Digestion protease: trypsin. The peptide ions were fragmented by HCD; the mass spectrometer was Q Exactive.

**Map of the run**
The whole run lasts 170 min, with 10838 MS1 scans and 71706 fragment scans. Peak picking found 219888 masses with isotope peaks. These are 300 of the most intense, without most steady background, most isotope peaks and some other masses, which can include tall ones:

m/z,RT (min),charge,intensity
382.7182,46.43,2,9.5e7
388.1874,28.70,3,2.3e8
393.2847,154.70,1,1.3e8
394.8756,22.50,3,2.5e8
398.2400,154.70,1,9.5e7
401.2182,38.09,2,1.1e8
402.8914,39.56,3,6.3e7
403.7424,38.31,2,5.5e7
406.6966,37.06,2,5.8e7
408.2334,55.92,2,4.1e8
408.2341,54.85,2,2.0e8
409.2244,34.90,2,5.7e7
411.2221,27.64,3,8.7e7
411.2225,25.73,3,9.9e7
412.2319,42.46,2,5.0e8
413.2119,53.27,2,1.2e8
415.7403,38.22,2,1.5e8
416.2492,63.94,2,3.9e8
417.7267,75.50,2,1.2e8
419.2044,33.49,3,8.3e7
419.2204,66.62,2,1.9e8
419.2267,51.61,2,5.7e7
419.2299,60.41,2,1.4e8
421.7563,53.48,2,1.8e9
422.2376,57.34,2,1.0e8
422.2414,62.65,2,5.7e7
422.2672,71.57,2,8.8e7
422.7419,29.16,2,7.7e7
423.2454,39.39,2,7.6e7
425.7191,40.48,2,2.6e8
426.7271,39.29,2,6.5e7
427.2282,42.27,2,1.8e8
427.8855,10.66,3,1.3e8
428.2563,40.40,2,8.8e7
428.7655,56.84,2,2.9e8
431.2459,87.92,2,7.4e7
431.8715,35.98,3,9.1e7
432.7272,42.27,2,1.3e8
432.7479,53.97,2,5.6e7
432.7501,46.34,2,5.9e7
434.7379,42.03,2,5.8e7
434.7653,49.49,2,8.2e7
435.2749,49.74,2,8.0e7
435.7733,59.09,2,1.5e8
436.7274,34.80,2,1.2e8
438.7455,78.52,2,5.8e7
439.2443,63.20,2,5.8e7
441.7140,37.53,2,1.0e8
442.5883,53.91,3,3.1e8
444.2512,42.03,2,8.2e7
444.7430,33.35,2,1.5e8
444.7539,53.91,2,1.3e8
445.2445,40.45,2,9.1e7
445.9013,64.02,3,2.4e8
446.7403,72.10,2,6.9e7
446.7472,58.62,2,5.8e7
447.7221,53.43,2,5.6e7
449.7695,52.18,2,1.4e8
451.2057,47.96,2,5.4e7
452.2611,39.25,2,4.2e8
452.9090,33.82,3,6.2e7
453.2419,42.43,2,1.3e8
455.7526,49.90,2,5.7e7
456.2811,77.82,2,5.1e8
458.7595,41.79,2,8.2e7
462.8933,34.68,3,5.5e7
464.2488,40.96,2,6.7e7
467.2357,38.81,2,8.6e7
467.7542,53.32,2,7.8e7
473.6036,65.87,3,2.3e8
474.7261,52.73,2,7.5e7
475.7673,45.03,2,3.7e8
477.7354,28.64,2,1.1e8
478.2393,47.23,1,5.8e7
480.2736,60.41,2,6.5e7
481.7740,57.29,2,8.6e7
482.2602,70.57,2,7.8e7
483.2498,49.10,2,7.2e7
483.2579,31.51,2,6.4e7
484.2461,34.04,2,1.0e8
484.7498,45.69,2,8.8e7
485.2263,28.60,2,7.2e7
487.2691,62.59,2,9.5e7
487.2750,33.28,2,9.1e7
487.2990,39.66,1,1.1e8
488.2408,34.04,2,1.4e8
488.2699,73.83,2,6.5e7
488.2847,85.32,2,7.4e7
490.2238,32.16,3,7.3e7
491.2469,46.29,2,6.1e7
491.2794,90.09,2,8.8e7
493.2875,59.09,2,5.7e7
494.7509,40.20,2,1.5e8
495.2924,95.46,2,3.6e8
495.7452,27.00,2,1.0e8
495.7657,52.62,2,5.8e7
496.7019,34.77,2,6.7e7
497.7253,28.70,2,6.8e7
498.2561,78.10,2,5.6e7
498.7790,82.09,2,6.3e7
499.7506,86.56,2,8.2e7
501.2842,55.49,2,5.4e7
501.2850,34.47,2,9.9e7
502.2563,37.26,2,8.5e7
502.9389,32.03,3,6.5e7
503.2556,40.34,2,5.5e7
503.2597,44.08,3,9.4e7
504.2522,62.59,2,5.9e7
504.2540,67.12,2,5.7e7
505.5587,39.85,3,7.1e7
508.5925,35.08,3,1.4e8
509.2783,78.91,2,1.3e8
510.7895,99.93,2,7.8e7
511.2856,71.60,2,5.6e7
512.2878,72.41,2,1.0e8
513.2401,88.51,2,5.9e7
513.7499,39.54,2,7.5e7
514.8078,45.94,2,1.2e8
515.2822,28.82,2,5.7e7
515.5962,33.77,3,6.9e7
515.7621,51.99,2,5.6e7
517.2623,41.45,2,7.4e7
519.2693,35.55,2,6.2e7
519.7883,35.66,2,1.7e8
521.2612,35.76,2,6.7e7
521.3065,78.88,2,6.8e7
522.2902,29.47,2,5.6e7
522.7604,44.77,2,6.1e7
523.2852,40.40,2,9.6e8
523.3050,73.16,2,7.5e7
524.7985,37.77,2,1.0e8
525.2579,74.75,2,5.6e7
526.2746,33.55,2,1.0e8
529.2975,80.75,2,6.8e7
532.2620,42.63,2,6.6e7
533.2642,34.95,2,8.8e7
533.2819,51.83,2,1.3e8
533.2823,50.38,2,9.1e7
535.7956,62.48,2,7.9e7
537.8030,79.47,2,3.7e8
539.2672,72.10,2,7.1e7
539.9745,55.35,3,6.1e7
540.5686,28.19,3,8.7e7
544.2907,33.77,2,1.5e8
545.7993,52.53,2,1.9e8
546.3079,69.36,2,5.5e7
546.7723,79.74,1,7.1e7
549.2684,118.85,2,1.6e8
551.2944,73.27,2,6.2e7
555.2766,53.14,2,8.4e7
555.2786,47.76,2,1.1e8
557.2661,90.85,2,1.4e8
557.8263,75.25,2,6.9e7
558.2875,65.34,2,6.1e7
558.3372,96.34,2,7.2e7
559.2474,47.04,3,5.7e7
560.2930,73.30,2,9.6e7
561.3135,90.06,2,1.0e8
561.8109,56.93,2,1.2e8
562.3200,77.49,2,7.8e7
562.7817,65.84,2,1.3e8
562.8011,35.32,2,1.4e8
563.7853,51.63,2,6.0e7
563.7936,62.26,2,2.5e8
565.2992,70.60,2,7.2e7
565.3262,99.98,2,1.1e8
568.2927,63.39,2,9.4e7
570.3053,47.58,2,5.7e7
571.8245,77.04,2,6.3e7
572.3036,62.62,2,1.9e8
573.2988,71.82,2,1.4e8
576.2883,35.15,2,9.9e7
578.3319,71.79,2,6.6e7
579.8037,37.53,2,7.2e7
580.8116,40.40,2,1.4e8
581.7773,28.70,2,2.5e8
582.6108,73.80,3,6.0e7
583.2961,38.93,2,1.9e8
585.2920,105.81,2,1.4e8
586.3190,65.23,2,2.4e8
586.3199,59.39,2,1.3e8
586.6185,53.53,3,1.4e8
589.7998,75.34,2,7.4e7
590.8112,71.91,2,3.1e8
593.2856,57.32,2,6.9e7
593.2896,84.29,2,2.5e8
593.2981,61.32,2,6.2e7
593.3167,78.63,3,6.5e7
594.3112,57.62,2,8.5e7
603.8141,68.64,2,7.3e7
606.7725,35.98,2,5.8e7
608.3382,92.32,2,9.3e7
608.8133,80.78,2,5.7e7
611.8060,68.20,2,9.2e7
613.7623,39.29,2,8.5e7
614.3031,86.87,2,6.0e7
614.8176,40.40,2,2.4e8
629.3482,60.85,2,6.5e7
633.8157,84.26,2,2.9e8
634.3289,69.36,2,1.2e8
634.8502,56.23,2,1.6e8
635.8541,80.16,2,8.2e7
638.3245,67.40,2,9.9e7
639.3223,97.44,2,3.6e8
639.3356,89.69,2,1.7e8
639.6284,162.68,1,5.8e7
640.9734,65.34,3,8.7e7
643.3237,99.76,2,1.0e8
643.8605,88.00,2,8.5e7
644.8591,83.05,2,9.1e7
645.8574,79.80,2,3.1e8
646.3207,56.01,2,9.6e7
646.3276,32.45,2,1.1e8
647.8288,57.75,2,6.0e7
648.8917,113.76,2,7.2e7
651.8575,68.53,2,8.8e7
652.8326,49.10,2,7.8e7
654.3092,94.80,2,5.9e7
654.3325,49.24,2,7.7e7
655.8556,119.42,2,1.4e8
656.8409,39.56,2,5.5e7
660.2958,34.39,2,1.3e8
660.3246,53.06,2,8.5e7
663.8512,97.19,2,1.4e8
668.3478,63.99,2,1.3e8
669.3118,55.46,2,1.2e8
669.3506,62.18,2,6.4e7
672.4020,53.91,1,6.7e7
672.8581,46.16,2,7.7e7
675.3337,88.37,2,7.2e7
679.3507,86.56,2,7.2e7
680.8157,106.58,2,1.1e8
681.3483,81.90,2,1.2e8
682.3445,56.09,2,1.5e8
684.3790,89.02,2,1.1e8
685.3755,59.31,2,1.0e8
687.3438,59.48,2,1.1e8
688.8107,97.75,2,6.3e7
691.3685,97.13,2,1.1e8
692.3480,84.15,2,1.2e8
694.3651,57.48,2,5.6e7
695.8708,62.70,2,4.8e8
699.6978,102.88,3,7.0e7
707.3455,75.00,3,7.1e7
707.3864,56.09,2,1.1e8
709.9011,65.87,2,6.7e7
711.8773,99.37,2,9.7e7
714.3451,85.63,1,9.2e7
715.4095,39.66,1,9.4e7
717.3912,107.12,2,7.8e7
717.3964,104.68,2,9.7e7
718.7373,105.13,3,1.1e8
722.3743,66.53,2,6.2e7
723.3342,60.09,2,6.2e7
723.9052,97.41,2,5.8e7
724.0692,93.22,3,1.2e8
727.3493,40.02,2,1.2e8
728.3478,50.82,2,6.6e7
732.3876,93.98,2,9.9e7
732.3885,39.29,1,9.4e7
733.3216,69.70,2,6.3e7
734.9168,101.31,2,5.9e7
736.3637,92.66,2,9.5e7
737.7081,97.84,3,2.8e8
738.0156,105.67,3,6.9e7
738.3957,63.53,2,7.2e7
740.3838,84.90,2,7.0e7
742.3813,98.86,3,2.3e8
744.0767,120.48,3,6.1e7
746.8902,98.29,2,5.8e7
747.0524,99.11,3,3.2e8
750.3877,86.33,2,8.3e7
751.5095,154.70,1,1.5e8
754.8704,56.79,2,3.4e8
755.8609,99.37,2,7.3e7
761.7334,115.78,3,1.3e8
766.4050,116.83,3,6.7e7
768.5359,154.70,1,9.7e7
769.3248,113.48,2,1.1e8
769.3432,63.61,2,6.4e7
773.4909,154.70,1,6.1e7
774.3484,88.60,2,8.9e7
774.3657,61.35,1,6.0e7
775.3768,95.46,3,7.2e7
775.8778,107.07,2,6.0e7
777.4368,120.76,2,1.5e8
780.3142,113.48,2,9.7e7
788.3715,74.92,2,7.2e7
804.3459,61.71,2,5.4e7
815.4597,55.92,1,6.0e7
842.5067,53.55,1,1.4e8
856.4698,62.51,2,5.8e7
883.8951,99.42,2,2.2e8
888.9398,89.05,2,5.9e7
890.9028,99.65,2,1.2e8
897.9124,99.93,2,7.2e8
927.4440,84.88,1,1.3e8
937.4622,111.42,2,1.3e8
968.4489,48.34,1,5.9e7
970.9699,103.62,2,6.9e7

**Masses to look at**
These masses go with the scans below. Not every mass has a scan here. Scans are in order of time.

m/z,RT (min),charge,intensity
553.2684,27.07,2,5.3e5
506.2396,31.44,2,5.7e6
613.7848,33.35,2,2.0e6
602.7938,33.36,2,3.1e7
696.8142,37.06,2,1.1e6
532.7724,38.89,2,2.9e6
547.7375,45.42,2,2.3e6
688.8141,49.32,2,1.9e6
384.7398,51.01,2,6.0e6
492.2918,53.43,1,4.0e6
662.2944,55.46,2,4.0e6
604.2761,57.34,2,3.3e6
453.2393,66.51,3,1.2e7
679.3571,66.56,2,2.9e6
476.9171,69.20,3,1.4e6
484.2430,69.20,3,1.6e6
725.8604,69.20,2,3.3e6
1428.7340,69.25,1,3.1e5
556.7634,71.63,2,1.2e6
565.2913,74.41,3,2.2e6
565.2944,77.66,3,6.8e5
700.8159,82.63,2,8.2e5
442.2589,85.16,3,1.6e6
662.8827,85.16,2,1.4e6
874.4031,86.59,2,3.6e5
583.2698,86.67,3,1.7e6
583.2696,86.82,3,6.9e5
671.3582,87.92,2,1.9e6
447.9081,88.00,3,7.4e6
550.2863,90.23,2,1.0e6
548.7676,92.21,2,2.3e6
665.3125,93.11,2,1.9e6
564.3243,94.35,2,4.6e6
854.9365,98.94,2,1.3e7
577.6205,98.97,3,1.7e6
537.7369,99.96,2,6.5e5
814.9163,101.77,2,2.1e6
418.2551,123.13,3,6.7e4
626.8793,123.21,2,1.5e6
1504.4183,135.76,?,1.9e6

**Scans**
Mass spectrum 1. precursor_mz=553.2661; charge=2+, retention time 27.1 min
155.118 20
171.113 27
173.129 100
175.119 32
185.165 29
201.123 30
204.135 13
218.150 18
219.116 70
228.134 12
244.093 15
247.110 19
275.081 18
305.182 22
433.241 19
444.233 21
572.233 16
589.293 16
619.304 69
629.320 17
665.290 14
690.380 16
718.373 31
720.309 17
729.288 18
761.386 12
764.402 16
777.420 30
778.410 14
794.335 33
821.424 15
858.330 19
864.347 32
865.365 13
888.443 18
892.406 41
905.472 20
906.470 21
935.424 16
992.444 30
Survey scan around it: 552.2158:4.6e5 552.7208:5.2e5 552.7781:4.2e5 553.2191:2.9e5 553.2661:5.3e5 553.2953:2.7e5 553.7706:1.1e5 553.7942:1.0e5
Interpretation: LGGC(+57.02)VGEGATGK, 0.90
Ions assigned:
204.135	y2+
305.182	y3+
433.241	y5+
619.304	y7+
718.373	y8+
935.424	y10+
992.444	y11+
171.113	b2+
228.134	b3+
244.093	internal GEG
275.081	internal GGC(+57.02)

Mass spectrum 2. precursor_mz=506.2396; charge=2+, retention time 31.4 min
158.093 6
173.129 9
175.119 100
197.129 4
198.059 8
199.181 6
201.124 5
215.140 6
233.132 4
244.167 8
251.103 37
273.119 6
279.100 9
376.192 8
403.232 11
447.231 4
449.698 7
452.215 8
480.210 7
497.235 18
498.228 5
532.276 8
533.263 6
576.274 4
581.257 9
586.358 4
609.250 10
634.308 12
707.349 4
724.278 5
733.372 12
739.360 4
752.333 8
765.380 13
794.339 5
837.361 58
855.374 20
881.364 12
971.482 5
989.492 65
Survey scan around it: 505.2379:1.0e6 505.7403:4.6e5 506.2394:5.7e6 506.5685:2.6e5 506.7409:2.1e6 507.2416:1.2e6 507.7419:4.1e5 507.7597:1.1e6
Interpretation: LSQEEIDR, carrying a sodium ion in place of a proton (+21.982 Da) at an undetermined site, 0.90
Ions assigned:
175.119	y1+
403.232	y3+
532.276	y4+
449.698	y7++
201.124	b2+
480.210	b4+
609.250	b5+
837.361	b7+
158.093	y1-NH3+
273.119	y2-NH3+
794.339	y6-NH3+
881.364	y7-NH3+
173.129	a2+
452.215	a4+
581.257	a5+
497.235	parent-H2O++

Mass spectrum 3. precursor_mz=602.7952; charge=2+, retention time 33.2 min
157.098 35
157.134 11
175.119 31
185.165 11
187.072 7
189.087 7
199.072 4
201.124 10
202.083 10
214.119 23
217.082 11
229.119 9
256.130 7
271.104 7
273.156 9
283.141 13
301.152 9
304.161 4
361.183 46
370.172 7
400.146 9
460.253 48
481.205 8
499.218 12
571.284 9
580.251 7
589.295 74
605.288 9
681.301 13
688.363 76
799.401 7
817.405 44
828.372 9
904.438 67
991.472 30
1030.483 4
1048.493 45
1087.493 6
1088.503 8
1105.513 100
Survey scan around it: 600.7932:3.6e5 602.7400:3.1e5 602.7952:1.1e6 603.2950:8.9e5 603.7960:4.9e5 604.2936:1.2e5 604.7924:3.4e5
Interpretation: VGGSSEVEVGER, 0.99
Ions assigned:
175.119	y1+
304.161	y2+
361.183	y3+
460.253	y4+
589.295	y5+
688.363	y6+
817.405	y7+
904.438	y8+
991.472	y9+
1048.493	y10+
1105.513	y11+
157.098	b2+
214.119	b3+
301.152	b4+
571.284	y5-H2O+
799.401	y7-H2O+
283.141	b4-H2O+
370.172	b5-H2O+
499.218	b6-H2O+
273.156	a4+
187.072	internal GE
189.087	internal SE-CO
199.072	internal SE-H2O
201.124	internal EV-CO
202.083	internal GGS
217.082	internal SE
229.119	internal EV

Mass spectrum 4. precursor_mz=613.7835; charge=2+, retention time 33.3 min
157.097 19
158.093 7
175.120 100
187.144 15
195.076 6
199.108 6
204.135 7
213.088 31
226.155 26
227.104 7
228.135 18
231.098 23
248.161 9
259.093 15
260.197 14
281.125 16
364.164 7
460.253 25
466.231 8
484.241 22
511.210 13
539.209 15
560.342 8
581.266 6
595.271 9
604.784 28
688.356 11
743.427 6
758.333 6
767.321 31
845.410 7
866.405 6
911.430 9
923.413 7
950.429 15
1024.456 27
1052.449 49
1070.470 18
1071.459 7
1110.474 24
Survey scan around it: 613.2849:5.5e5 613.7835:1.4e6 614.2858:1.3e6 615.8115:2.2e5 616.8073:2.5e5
Interpretation: VGGSSEVEVGER plus a sodium ion in place of a proton (+21.982 Da), site not determined, 0.35
Ions assigned:
175.120	y1+
460.253	y4+
1070.470	y10+
157.097	b2+
539.209	b6+
767.321	b8+
923.413	b10+
1052.449	b11+
158.093	y1-NH3+
1110.474	y11-NH3+
511.210	a6+
1024.456	a11+
604.784	parent-H2O++

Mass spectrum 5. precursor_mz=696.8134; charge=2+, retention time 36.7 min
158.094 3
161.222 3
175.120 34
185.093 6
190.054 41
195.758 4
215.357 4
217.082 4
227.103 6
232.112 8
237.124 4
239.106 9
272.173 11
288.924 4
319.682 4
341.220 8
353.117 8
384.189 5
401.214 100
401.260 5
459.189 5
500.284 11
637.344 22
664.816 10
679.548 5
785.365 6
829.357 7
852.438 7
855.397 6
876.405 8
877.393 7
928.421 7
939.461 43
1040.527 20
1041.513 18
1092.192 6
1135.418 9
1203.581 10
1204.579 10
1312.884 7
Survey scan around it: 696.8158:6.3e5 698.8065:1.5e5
Interpretation: (+42.01)-M(+15.99)YTSSQHVPER, 0.99
Ions assigned:
175.120	y1+
401.214	y3+
500.284	y4+
637.344	y5+
852.438	y7+
939.461	y8+
1040.527	y9+
1203.581	y10+
190.054	b1+
353.117	b2+
158.094	y1-NH3+
384.189	y3-NH3+
928.421	b8-CH4SO+
664.816	parent-CH4SO++
227.103	internal PE
1204.579	y10+ iso1

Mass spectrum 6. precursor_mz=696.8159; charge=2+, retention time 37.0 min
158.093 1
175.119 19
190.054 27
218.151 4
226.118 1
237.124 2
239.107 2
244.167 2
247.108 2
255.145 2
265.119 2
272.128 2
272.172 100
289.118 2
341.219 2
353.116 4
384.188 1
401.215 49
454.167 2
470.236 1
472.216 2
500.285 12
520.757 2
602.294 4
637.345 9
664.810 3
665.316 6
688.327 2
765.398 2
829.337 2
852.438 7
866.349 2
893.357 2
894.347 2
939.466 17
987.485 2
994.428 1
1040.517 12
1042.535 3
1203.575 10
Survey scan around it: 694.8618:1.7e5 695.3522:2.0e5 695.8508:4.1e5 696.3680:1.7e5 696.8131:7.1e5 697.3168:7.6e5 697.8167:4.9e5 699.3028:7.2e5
Same precursor as scan 5 and at about the same time. Recurring here: scan 5's y1+, y3+, y4+, y5+, y7+, y8+, y9+ and y10+.
Interpretation: (+42.01)-M(+15.99)YTSSQHVPER, 0.99
Ions assigned:
175.119	y1+
401.215	y3+
500.285	y4+
637.345	y5+
765.398	y6+
852.438	y7+
939.466	y8+
470.236	y8++
1040.517	y9+
520.757	y9++
1203.575	y10+
602.294	y10++
190.054	b1+
353.116	b2+
454.167	b3+
893.357	b7+
158.093	y1-NH3+
384.188	y3-NH3+
289.118	b2-CH4SO+
237.124	internal YT-CO
247.108	internal YT-H2O
265.119	internal YT

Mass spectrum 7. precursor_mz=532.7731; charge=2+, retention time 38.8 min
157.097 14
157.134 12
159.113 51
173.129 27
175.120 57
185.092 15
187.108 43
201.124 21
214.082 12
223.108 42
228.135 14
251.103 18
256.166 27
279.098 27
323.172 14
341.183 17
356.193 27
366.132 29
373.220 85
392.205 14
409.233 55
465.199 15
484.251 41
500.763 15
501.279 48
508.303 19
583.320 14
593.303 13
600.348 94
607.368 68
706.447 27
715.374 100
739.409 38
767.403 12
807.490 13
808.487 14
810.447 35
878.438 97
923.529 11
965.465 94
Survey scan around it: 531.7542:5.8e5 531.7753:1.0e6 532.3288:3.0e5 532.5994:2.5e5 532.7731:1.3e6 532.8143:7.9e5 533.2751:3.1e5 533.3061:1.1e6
Interpretation: VSYDVQPTR, 0.99
Ions assigned:
175.120	y1+
373.220	y3+
501.279	y4+
600.348	y5+
715.374	y6+
878.438	y7+
965.465	y8+
187.108	b2+
465.199	b4+
356.193	y3-NH3+
484.251	y4-NH3+
583.320	y5-NH3+
159.113	a2+
223.108	internal SY-CO
228.135	internal VQ
251.103	internal SY
279.098	internal YD
366.132	internal SYD

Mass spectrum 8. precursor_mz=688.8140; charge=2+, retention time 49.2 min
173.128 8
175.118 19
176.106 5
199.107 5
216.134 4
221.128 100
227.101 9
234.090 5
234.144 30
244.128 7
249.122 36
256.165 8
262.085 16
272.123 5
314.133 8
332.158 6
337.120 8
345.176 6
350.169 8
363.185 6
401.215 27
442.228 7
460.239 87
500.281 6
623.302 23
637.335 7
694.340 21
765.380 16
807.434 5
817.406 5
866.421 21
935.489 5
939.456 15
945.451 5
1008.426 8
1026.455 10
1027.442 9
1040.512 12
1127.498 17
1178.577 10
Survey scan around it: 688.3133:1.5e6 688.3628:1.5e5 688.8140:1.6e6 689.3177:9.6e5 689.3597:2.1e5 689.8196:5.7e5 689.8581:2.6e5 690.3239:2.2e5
Compared with scan 5, this peptide measures about 16.00 Da lighter. Recurring here: that scan's y1+, y3+, y4+, y5+, y8+ and y9+. Moved by the same mass: that scan's b2+ to 337.120.
Interpretation: (+42.01)-MYTSSQHVPER, 0.90
Ions assigned:
175.118	y1+
401.215	y3+
500.281	y4+
637.335	y5+
939.456	y8+
1040.512	y9+
337.120	b2+
Another precursor seems to contribute: TFTC(+57.02)TAAYPESK/2 at m/z 688.31, with y2+ 234.144, b2+ 249.122, b3+ 350.169, y3+ 363.185, y4+ 460.239, y5+ 623.302, y6+ 694.340, y7+ 765.380, y8+ 866.421, y9+ 1026.455, y10+ 1127.498

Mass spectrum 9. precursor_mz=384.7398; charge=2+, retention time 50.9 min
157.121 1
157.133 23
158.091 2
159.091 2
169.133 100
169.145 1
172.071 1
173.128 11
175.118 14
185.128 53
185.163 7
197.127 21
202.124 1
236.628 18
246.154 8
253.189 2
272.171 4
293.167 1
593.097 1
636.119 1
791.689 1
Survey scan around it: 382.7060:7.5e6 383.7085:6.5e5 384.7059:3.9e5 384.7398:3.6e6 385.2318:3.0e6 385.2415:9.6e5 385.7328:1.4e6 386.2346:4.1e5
Interpretation: no confident match

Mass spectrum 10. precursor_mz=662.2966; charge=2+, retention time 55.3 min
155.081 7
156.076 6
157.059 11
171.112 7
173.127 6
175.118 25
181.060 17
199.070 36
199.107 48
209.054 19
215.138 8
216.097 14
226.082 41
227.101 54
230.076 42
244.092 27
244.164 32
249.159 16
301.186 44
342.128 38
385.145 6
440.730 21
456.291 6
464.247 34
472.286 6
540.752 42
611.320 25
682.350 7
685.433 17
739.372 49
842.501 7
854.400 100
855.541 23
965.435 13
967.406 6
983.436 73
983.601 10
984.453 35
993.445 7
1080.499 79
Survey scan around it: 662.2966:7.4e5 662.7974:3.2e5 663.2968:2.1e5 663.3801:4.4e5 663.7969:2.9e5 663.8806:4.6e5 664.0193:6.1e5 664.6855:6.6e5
Interpretation: ENPEDGAFYGPK, 0.99
Ions assigned:
244.164	y2+
301.186	y3+
464.247	y4+
611.320	y5+
682.350	y6+
739.372	y7+
854.400	y8+
983.436	y9+
1080.499	y10+
540.752	y10++
244.092	b2+
965.435	y9-H2O+
226.082	b2-H2O+
216.097	a2+
155.081	internal GP
199.107	internal PE-CO
227.101	internal PE
342.128	internal PED

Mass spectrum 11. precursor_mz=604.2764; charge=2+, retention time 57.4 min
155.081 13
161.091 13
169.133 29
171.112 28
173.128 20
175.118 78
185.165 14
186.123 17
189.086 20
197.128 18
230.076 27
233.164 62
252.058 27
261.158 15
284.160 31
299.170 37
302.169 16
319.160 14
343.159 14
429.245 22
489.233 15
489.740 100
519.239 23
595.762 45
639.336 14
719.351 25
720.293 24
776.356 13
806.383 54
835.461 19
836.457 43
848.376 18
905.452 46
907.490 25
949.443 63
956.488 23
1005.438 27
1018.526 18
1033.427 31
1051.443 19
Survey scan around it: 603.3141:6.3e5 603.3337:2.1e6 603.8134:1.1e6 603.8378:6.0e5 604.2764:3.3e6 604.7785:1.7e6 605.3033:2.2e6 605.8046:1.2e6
Interpretation: no reliable match

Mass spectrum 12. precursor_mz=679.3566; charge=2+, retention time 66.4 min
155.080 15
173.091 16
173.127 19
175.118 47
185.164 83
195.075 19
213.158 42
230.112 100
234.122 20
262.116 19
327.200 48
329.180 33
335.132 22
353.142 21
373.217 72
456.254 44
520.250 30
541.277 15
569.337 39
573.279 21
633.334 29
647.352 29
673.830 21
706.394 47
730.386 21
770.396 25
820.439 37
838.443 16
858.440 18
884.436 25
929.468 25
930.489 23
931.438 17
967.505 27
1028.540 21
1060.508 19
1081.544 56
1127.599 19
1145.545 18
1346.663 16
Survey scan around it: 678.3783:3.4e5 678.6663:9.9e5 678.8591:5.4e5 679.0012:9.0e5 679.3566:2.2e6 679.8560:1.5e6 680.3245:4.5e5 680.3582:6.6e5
Interpretation: LVNFNHLM(+15.99)PTR, 0.99
Ions assigned:
175.118	y1+
373.217	y3+
520.250	y4+
633.334	y5+
770.396	y6+
884.436	y7+
1145.545	y9+
573.279	y9++
213.158	b2+
327.200	b3+
569.337	y5-CH4SO+
706.394	y6-CH4SO+
967.505	y8-CH4SO+
1081.544	y9-CH4SO+
541.277	y9-CH4SO++
456.254	b4-H2O+
820.439	b7-H2O+
185.164	a2+
647.352	parent-CH4SO++
234.122	internal NF-CO
262.116	internal NF
Another precursor seems to contribute: TQVVAGTNYYIK/2 at m/z 678.86, with b2+ 230.112, b3+ 329.180, y8+ 929.468, y9+ 1028.540, y10+ 1127.599

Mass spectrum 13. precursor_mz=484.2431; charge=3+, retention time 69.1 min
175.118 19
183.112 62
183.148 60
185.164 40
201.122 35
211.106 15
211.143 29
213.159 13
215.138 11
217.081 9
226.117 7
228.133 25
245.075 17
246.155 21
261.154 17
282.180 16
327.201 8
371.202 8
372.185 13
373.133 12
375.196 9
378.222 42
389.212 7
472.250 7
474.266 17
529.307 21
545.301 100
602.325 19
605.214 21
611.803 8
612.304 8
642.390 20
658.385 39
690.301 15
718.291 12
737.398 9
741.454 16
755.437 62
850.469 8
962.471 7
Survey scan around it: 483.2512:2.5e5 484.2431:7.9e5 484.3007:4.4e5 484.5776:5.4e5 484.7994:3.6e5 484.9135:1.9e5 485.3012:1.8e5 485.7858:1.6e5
Interpretation: no reliable match

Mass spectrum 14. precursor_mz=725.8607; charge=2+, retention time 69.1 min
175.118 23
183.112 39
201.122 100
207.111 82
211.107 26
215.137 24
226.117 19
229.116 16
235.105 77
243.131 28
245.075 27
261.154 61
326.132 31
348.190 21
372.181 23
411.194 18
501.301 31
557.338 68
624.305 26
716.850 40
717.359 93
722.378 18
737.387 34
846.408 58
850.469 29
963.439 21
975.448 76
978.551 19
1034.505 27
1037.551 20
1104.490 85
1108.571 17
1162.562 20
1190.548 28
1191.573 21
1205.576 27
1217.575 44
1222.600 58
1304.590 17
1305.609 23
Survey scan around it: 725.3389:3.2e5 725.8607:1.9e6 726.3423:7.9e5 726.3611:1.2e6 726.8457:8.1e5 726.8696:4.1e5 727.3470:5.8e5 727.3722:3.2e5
Interpretation: no reliable match

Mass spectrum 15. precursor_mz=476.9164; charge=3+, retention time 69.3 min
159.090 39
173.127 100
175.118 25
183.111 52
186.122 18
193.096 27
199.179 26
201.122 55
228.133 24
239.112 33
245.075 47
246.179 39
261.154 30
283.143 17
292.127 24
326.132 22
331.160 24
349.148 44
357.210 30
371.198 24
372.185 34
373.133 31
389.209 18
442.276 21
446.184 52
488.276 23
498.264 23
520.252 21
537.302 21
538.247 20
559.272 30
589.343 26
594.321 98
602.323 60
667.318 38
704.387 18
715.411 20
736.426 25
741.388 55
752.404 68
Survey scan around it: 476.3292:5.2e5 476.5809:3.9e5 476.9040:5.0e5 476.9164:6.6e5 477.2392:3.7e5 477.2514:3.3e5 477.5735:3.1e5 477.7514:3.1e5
Interpretation: EVDEQILNVQNK, 0.90
Ions assigned:
261.154	y2+
389.209	y3+
488.276	y4+
602.323	y5+
715.411	y6+
372.185	y3-NH3+
326.132	b3-H2O+
201.122	a2+

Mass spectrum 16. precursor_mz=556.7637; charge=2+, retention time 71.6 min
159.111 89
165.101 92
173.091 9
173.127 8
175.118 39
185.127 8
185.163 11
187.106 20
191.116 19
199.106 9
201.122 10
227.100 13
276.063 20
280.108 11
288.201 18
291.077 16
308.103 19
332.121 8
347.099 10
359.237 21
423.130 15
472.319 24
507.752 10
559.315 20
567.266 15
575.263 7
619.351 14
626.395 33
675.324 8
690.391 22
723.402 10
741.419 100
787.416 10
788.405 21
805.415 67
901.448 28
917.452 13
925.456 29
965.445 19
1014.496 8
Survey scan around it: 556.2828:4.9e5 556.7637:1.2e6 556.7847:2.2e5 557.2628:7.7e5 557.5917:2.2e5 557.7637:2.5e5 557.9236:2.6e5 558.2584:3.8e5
Interpretation: FC(+57.02)DAM(+15.99)LAIR, 0.99
Ions assigned:
175.118	y1+
288.201	y2+
359.237	y3+
472.319	y4+
619.351	y5+
690.391	y6+
805.415	y7+
965.445	y8+
308.103	b2+
423.130	b3+
626.395	y6-CH4SO+
741.419	y7-CH4SO+
901.448	y8-CH4SO+
280.108	a2+
347.099	internal C(+57.02)DA

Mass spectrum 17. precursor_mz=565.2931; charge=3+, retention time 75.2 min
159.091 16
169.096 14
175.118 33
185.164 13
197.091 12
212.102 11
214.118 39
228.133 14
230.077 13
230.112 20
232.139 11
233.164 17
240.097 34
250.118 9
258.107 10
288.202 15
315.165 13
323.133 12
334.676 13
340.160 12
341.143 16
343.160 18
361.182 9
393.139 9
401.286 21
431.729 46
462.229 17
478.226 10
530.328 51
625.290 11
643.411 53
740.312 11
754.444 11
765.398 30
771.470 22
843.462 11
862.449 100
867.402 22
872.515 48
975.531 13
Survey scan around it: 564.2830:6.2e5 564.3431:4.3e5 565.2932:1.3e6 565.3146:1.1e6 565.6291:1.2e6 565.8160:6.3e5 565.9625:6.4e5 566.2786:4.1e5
Interpretation: VNYDGGIIPPHGIEGR, 0.99
Ions assigned:
175.118	y1+
232.139	y2+
361.182	y3+
334.676	y6++
765.398	y7+
862.449	y8+
431.729	y8++
975.531	y9+
214.118	b2+
197.091	b2-NH3+
228.133	internal GGI
230.077	internal DGG
343.160	internal DGGI
393.139	internal NYD

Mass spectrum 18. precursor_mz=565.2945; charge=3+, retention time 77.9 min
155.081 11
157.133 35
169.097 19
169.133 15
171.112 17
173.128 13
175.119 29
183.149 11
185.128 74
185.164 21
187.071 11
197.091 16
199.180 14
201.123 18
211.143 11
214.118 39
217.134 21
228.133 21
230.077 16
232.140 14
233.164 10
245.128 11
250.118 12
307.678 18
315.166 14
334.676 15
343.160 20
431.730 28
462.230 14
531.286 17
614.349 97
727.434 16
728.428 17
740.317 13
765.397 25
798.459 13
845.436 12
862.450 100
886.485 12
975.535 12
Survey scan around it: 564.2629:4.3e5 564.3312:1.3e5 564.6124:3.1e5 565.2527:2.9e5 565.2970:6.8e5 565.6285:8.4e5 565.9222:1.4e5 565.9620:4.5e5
The same precursor as scan 17, but 3 min later. The peaks in common include scan 17's b2+, y1+, y2+, y6++, y7+, y8+, y8++ and y9+.
Interpretation: VNYDGGIIPPHGIEGR, 0.99
Ions assigned:
175.119	y1+
232.140	y2+
531.286	y5+
334.676	y6++
765.397	y7+
862.450	y8+
431.730	y8++
975.535	y9+
214.118	b2+
197.091	b2-NH3+
228.133	internal GGI
230.077	internal DGG
343.160	internal DGGI

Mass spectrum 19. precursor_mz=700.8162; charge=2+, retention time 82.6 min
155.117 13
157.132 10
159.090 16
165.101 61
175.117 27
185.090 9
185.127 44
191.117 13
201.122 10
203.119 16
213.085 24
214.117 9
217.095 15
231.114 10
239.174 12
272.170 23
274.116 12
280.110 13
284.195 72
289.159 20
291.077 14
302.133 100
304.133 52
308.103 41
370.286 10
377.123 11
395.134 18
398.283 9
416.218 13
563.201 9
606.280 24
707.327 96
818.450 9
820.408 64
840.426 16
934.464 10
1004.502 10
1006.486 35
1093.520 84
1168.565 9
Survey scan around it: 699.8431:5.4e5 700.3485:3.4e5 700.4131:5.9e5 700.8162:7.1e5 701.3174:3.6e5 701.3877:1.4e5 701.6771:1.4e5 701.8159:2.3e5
Interpretation: FC(+57.02)SWITSTENR, 0.99
Ions assigned:
175.117	y1+
289.159	y2+
606.280	y5+
707.327	y6+
820.408	y7+
1006.486	y8+
1093.520	y9+
308.103	b2+
395.134	b3+
377.123	b3-H2O+
563.201	b4-H2O+
280.110	a2+
274.116	internal SW
159.090	W immonium

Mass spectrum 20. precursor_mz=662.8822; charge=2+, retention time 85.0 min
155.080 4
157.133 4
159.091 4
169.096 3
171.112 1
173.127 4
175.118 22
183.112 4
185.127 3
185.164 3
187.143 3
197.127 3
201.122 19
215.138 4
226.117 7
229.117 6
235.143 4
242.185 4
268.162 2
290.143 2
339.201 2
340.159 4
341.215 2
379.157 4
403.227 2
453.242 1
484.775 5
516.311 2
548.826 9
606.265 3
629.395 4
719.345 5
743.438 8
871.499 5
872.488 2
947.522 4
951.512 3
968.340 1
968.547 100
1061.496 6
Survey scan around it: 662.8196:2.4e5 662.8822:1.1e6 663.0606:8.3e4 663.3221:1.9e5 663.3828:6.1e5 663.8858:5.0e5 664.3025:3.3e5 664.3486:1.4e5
Interpretation: DLKPQNLLIDR, 0.99
Ions assigned:
175.118	y1+
290.143	y2+
403.227	y3+
516.311	y4+
629.395	y5+
743.438	y6+
871.499	y7+
968.547	y8+
484.775	y8++
548.826	y9++
229.117	b2+
951.512	y8-NH3+
339.201	b3-H2O+
201.122	a2+
226.117	internal PQ
242.185	internal LK
340.159	internal PQN
341.215	internal NLL
453.242	internal PQNL

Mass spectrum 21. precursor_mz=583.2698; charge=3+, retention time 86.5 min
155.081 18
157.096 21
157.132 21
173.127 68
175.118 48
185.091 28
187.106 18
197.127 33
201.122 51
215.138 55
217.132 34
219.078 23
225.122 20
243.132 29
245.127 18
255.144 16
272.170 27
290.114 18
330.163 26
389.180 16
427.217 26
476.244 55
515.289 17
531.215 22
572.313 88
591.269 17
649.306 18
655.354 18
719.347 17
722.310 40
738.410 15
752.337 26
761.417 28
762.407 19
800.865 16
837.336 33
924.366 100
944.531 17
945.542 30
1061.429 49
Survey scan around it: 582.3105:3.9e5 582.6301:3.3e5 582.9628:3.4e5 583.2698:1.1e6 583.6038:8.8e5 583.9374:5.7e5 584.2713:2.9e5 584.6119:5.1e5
Interpretation: FPSIELHSDMDATER, 0.99
Ions assigned:
175.118	y1+
476.244	y4+
591.269	y5+
722.310	y6+
837.336	y7+
924.366	y8+
1061.429	y9+
531.215	y9++
752.337	y13++
800.865	y14++
245.127	b2+
217.132	a2+
330.163	internal SIE
427.217	internal PSIE

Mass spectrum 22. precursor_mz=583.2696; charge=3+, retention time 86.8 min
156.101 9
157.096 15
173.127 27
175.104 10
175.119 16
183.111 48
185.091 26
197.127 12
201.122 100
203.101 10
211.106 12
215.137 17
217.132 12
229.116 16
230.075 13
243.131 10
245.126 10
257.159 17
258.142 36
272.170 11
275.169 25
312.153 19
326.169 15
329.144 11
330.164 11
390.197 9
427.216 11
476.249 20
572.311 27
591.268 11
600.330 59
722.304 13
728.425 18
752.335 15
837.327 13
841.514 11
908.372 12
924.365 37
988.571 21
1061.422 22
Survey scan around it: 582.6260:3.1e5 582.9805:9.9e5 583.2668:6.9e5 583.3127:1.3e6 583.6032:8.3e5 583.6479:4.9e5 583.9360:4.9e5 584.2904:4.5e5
The same precursor as scan 21 and at about the same time. The peaks in common include that scan's b2+, y1+, y5+, y6+, y7+, y8+, y9+ and y13++.
Interpretation: FPSIELHSDMDATER, 0.99
Ions assigned:
175.119	y1+
591.268	y5+
722.304	y6+
837.327	y7+
924.365	y8+
1061.422	y9+
752.335	y13++
245.126	b2+
217.132	a2+
312.153	internal SIE-H2O
330.164	internal SIE
427.216	internal PSIE

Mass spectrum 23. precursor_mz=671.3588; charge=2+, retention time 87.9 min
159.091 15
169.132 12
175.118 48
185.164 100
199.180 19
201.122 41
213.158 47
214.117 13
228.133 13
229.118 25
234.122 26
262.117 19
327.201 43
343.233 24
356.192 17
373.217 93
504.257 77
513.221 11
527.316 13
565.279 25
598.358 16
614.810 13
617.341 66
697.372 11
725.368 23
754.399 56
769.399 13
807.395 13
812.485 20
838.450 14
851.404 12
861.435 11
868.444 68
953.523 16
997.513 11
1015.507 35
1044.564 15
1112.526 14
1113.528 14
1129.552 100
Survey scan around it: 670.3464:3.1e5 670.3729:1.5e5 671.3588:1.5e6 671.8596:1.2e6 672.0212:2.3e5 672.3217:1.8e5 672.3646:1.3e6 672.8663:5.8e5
Against scan 12, the neutral mass is about 16.00 Da lighter. Recurring here: that scan's b2+, b3+, y1+ and y3+. Shifted by that mass: that scan's y4+ to 504.257, y5+ to 617.341, y6+ to 754.399, y7+ to 868.444, y9+ to 1129.552.
Interpretation: LVNFNHLMPTR, 0.99
Ions assigned:
175.118	y1+
373.217	y3+
504.257	y4+
617.341	y5+
754.399	y6+
868.444	y7+
1015.507	y8+
1129.552	y9+
565.279	y9++
614.810	y10++
213.158	b2+
327.201	b3+
725.368	b6+
838.450	b7+
356.192	y3-NH3+
1112.526	y9-NH3+
185.164	a2+
697.372	a6+
214.117	internal VN
234.122	internal NF-CO
262.117	internal NF
513.221	internal NFNH
1113.528	y9-NH3+ iso1

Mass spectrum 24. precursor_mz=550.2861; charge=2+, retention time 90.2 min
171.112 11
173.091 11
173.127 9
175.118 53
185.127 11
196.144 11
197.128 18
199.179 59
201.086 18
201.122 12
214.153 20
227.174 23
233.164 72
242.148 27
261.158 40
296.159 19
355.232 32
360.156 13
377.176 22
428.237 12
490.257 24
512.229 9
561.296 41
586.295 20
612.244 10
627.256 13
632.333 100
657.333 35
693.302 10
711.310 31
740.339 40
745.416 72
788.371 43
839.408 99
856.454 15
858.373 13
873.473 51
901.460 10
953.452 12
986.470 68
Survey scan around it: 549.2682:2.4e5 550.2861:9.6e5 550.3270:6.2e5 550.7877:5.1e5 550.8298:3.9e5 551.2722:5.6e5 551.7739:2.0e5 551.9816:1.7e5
Interpretation: IFVIDEVDK plus a sodium ion in place of a proton (+21.982 Da), site not determined, 0.90
Ions assigned:
627.256	y5+
740.339	y6+
839.408	y7+
986.470	y8+
261.158	b2+
953.452	b8+
233.164	a2+

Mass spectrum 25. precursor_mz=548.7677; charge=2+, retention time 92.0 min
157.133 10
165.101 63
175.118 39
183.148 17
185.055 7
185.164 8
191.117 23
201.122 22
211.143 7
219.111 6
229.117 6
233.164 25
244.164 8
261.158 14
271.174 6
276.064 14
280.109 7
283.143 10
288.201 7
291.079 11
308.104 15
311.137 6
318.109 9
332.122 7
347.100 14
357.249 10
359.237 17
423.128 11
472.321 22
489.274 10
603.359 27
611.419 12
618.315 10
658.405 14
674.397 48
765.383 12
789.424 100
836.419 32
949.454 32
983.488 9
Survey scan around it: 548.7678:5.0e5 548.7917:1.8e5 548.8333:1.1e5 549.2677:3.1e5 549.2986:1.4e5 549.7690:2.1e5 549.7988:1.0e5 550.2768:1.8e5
Relative to scan 16, the neutral mass is about 15.99 Da lighter. The peaks in common include scan 16's b2+, b3+, y1+, y2+, y3+ and y4+. Moved by the same mass: that scan's y5+ to 603.359, y6+ to 674.397, y7+ to 789.424, y8+ to 949.454.
Interpretation: FC(+57.02)DAMLAIR, 0.99
Ions assigned:
175.118	y1+
288.201	y2+
359.237	y3+
472.321	y4+
603.359	y5+
674.397	y6+
789.424	y7+
949.454	y8+
308.104	b2+
423.128	b3+
271.174	y2-NH3+
280.109	a2+
276.064	internal C(+57.02)D
318.109	internal DAM
347.100	internal C(+57.02)DA

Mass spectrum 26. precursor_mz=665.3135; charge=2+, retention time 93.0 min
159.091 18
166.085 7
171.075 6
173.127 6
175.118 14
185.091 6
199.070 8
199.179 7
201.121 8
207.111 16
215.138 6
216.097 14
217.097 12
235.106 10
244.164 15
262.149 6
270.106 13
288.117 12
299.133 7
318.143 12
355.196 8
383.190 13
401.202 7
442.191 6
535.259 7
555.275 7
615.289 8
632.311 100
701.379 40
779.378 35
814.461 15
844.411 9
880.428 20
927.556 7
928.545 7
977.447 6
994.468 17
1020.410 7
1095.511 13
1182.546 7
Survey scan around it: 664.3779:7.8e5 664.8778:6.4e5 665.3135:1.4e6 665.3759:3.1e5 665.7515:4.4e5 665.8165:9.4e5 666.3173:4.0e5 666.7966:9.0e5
Interpretation: FSTNTFPSWSR, 0.99
Ions assigned:
175.118	y1+
262.149	y2+
535.259	y4+
632.311	y5+
779.378	y6+
880.428	y7+
994.468	y8+
1095.511	y9+
1182.546	y10+
235.106	b2+
615.289	y5-NH3+
977.447	y8-NH3+
217.097	b2-H2O+
318.143	b3-H2O+
207.111	a2+
185.091	internal PS
216.097	internal TN
159.091	W immonium

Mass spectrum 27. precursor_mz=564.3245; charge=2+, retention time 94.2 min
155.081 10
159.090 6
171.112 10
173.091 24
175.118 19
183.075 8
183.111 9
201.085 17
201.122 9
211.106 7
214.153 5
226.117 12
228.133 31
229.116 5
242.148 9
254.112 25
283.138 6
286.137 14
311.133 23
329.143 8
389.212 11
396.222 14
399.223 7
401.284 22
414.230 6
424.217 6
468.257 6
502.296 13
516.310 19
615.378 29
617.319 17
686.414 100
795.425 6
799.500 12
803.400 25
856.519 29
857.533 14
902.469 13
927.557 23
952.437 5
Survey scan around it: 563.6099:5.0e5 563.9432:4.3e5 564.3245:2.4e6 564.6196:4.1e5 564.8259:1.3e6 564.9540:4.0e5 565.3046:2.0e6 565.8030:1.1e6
Interpretation: EAAGIAVDLIR, 0.99
Ions assigned:
175.118	y1+
401.284	y3+
516.310	y4+
615.378	y5+
686.414	y6+
799.500	y7+
856.519	y8+
927.557	y9+
201.085	b2+
329.143	b4+
183.075	b2-H2O+
254.112	b3-H2O+
311.133	b4-H2O+
424.217	b5-H2O+
173.091	a2+
171.112	internal GI
201.122	internal DL-CO
229.116	internal DL
242.148	internal AGI
286.137	internal AVD
399.223	internal IAVD

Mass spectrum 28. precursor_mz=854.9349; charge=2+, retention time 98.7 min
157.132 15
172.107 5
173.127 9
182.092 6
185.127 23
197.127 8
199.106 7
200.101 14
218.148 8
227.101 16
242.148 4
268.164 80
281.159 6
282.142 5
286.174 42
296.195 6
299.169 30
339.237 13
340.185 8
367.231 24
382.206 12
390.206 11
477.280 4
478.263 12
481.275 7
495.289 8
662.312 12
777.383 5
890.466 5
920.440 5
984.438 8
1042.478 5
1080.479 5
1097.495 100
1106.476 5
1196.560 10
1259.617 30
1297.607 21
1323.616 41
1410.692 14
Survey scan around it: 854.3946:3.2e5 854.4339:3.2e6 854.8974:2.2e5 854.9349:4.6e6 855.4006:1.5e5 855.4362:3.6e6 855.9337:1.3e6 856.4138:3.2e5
Interpretation: QAVITVPAYFNDSQR, 0.90
Ions assigned:
390.206	y3+
1097.495	y9+
1196.560	y10+
1297.607	y11+
1410.692	y12+
200.101	b2+
299.169	b3+
182.092	b2-H2O+
281.159	b3-H2O+
282.142	b3-NH3+
495.289	b5-H2O+
172.107	a2+
268.164	internal VPA

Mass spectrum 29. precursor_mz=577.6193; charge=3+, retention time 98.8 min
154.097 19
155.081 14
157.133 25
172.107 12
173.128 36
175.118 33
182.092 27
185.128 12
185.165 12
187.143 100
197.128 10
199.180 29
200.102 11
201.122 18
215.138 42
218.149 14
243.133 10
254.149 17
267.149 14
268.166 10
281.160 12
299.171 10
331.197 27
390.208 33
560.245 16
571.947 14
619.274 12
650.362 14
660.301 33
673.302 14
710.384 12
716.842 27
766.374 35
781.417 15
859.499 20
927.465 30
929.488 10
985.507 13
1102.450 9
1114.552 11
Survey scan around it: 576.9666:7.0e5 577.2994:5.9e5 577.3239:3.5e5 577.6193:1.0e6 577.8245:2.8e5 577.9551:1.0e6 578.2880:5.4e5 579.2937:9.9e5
Interpretation: QAVITVPAYFNDSQR, carrying a sodium ion in place of a proton (+21.982 Da) at an undetermined site, 0.40
Ions assigned:
175.118	y1+
390.208	y3+
560.245	y9++
660.301	y11++
716.842	y12++
766.374	y13++
200.102	b2+
299.171	b3+
1102.450	y9-NH3+
182.092	b2-H2O+
281.160	b3-H2O+
172.107	a2+
571.947	parent-NH3+++
268.166	internal VPA

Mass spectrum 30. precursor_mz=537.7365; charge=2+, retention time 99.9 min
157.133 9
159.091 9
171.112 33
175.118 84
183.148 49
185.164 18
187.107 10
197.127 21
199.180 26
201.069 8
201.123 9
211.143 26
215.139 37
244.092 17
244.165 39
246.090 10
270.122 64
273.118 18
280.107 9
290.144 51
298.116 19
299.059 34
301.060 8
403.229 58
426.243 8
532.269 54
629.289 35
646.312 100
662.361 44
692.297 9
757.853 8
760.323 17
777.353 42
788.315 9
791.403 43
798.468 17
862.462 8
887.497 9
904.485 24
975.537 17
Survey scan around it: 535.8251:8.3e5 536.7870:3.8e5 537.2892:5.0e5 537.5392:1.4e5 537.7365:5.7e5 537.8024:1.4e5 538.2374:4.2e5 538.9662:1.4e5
Interpretation: (-17.03)-QWMNEIDR, 0.99
Ions assigned:
175.118	y1+
290.144	y2+
403.229	y3+
532.269	y4+
646.312	y5+
777.353	y6+
298.116	b2+
273.118	y2-NH3+
629.289	y5-NH3+
760.323	y6-NH3+
280.107	b2-H2O+
270.122	a2+
244.092	internal NE
246.090	internal MN
159.091	W immonium

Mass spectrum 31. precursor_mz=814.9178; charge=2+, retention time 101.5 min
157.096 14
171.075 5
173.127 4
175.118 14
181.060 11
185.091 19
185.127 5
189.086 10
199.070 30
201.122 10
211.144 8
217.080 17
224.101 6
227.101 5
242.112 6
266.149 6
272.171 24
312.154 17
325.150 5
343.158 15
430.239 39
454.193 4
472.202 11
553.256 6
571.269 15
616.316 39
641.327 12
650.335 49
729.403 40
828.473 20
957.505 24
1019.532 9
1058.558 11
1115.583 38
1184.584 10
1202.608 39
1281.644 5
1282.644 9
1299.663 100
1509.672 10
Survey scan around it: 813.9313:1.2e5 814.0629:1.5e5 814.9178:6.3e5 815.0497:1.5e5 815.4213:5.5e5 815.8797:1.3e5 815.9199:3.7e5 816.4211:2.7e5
Interpretation: unknown

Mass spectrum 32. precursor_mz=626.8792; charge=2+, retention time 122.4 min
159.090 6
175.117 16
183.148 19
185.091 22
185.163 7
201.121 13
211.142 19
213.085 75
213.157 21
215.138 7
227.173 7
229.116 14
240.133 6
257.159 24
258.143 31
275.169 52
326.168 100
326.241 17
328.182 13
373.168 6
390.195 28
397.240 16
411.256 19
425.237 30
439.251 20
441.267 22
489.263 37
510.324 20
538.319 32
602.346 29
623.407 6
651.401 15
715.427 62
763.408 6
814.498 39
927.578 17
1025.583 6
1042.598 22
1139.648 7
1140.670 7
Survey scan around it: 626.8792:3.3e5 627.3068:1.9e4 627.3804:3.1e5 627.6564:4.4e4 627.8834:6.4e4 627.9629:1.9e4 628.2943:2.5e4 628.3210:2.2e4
Interpretation: LPDLVLIVDQK, 0.99
Ions assigned:
275.169	y2+
390.195	y3+
489.263	y4+
602.346	y5+
715.427	y6+
814.498	y7+
927.578	y8+
1042.598	y9+
1139.648	y10+
211.142	b2+
326.168	b3+
439.251	b4+
538.319	b5+
651.401	b6+
257.159	y2-H2O+
258.143	y2-NH3+
373.168	y3-NH3+
1025.583	y9-NH3+
183.148	a2+
411.256	a4+
510.324	a5+
623.407	a6+
185.091	internal PD-CO
185.163	internal LV-CO
201.121	internal DL-CO
213.085	internal PD
213.157	internal LV
227.173	internal LI
229.116	internal DL
326.241	internal LVL
328.182	internal DLV
425.237	internal PDLV
441.267	internal DLVL

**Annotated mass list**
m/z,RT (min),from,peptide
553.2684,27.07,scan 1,LGGC(+57.02)VGEGATGK
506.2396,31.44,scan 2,"LSQEEIDR and a sodium ion in place of a proton (+21.982 Da), position not fixed by the fragments"
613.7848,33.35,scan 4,VGGSSEVEVGER with a sodium ion in place of a proton (+21.982 Da) (unlocalised) (only a guess)
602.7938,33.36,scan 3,VGGSSEVEVGER
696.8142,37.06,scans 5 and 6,(+42.01)-M(+15.99)YTSSQHVPER
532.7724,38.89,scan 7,VSYDVQPTR
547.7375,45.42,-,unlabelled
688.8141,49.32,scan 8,(+42.01)-MYTSSQHVPER
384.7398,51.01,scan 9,unlabelled
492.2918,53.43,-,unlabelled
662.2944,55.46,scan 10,ENPEDGAFYGPK
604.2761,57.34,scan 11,unlabelled
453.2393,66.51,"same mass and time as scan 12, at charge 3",LVNFNHLM(+15.99)PTR
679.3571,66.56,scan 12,LVNFNHLM(+15.99)PTR
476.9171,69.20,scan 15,EVDEQILNVQNK
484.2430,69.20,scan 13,unlabelled
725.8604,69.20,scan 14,unlabelled
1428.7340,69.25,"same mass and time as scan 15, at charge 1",EVDEQILNVQNK
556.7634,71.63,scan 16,FC(+57.02)DAM(+15.99)LAIR
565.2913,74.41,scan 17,VNYDGGIIPPHGIEGR
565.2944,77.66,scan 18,VNYDGGIIPPHGIEGR
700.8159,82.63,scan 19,FC(+57.02)SWITSTENR
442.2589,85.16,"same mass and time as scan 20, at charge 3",DLKPQNLLIDR
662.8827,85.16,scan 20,DLKPQNLLIDR
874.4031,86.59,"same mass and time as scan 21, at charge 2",FPSIELHSDMDATER
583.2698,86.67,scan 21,FPSIELHSDMDATER
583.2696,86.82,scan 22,FPSIELHSDMDATER
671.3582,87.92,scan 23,LVNFNHLMPTR
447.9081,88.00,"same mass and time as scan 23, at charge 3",LVNFNHLMPTR
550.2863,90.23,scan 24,"IFVIDEVDK, carrying a sodium ion in place of a proton (+21.982 Da) at an undetermined site"
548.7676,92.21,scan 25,FC(+57.02)DAMLAIR
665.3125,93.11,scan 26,FSTNTFPSWSR
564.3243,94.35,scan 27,EAAGIAVDLIR
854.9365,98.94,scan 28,QAVITVPAYFNDSQR
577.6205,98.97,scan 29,"QAVITVPAYFNDSQR plus a sodium ion in place of a proton (+21.982 Da), site not determined (only a guess)"
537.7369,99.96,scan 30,(-17.03)-QWMNEIDR
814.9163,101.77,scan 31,unlabelled
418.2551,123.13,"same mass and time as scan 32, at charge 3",LPDLVLIVDQK
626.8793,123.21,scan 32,LPDLVLIVDQK
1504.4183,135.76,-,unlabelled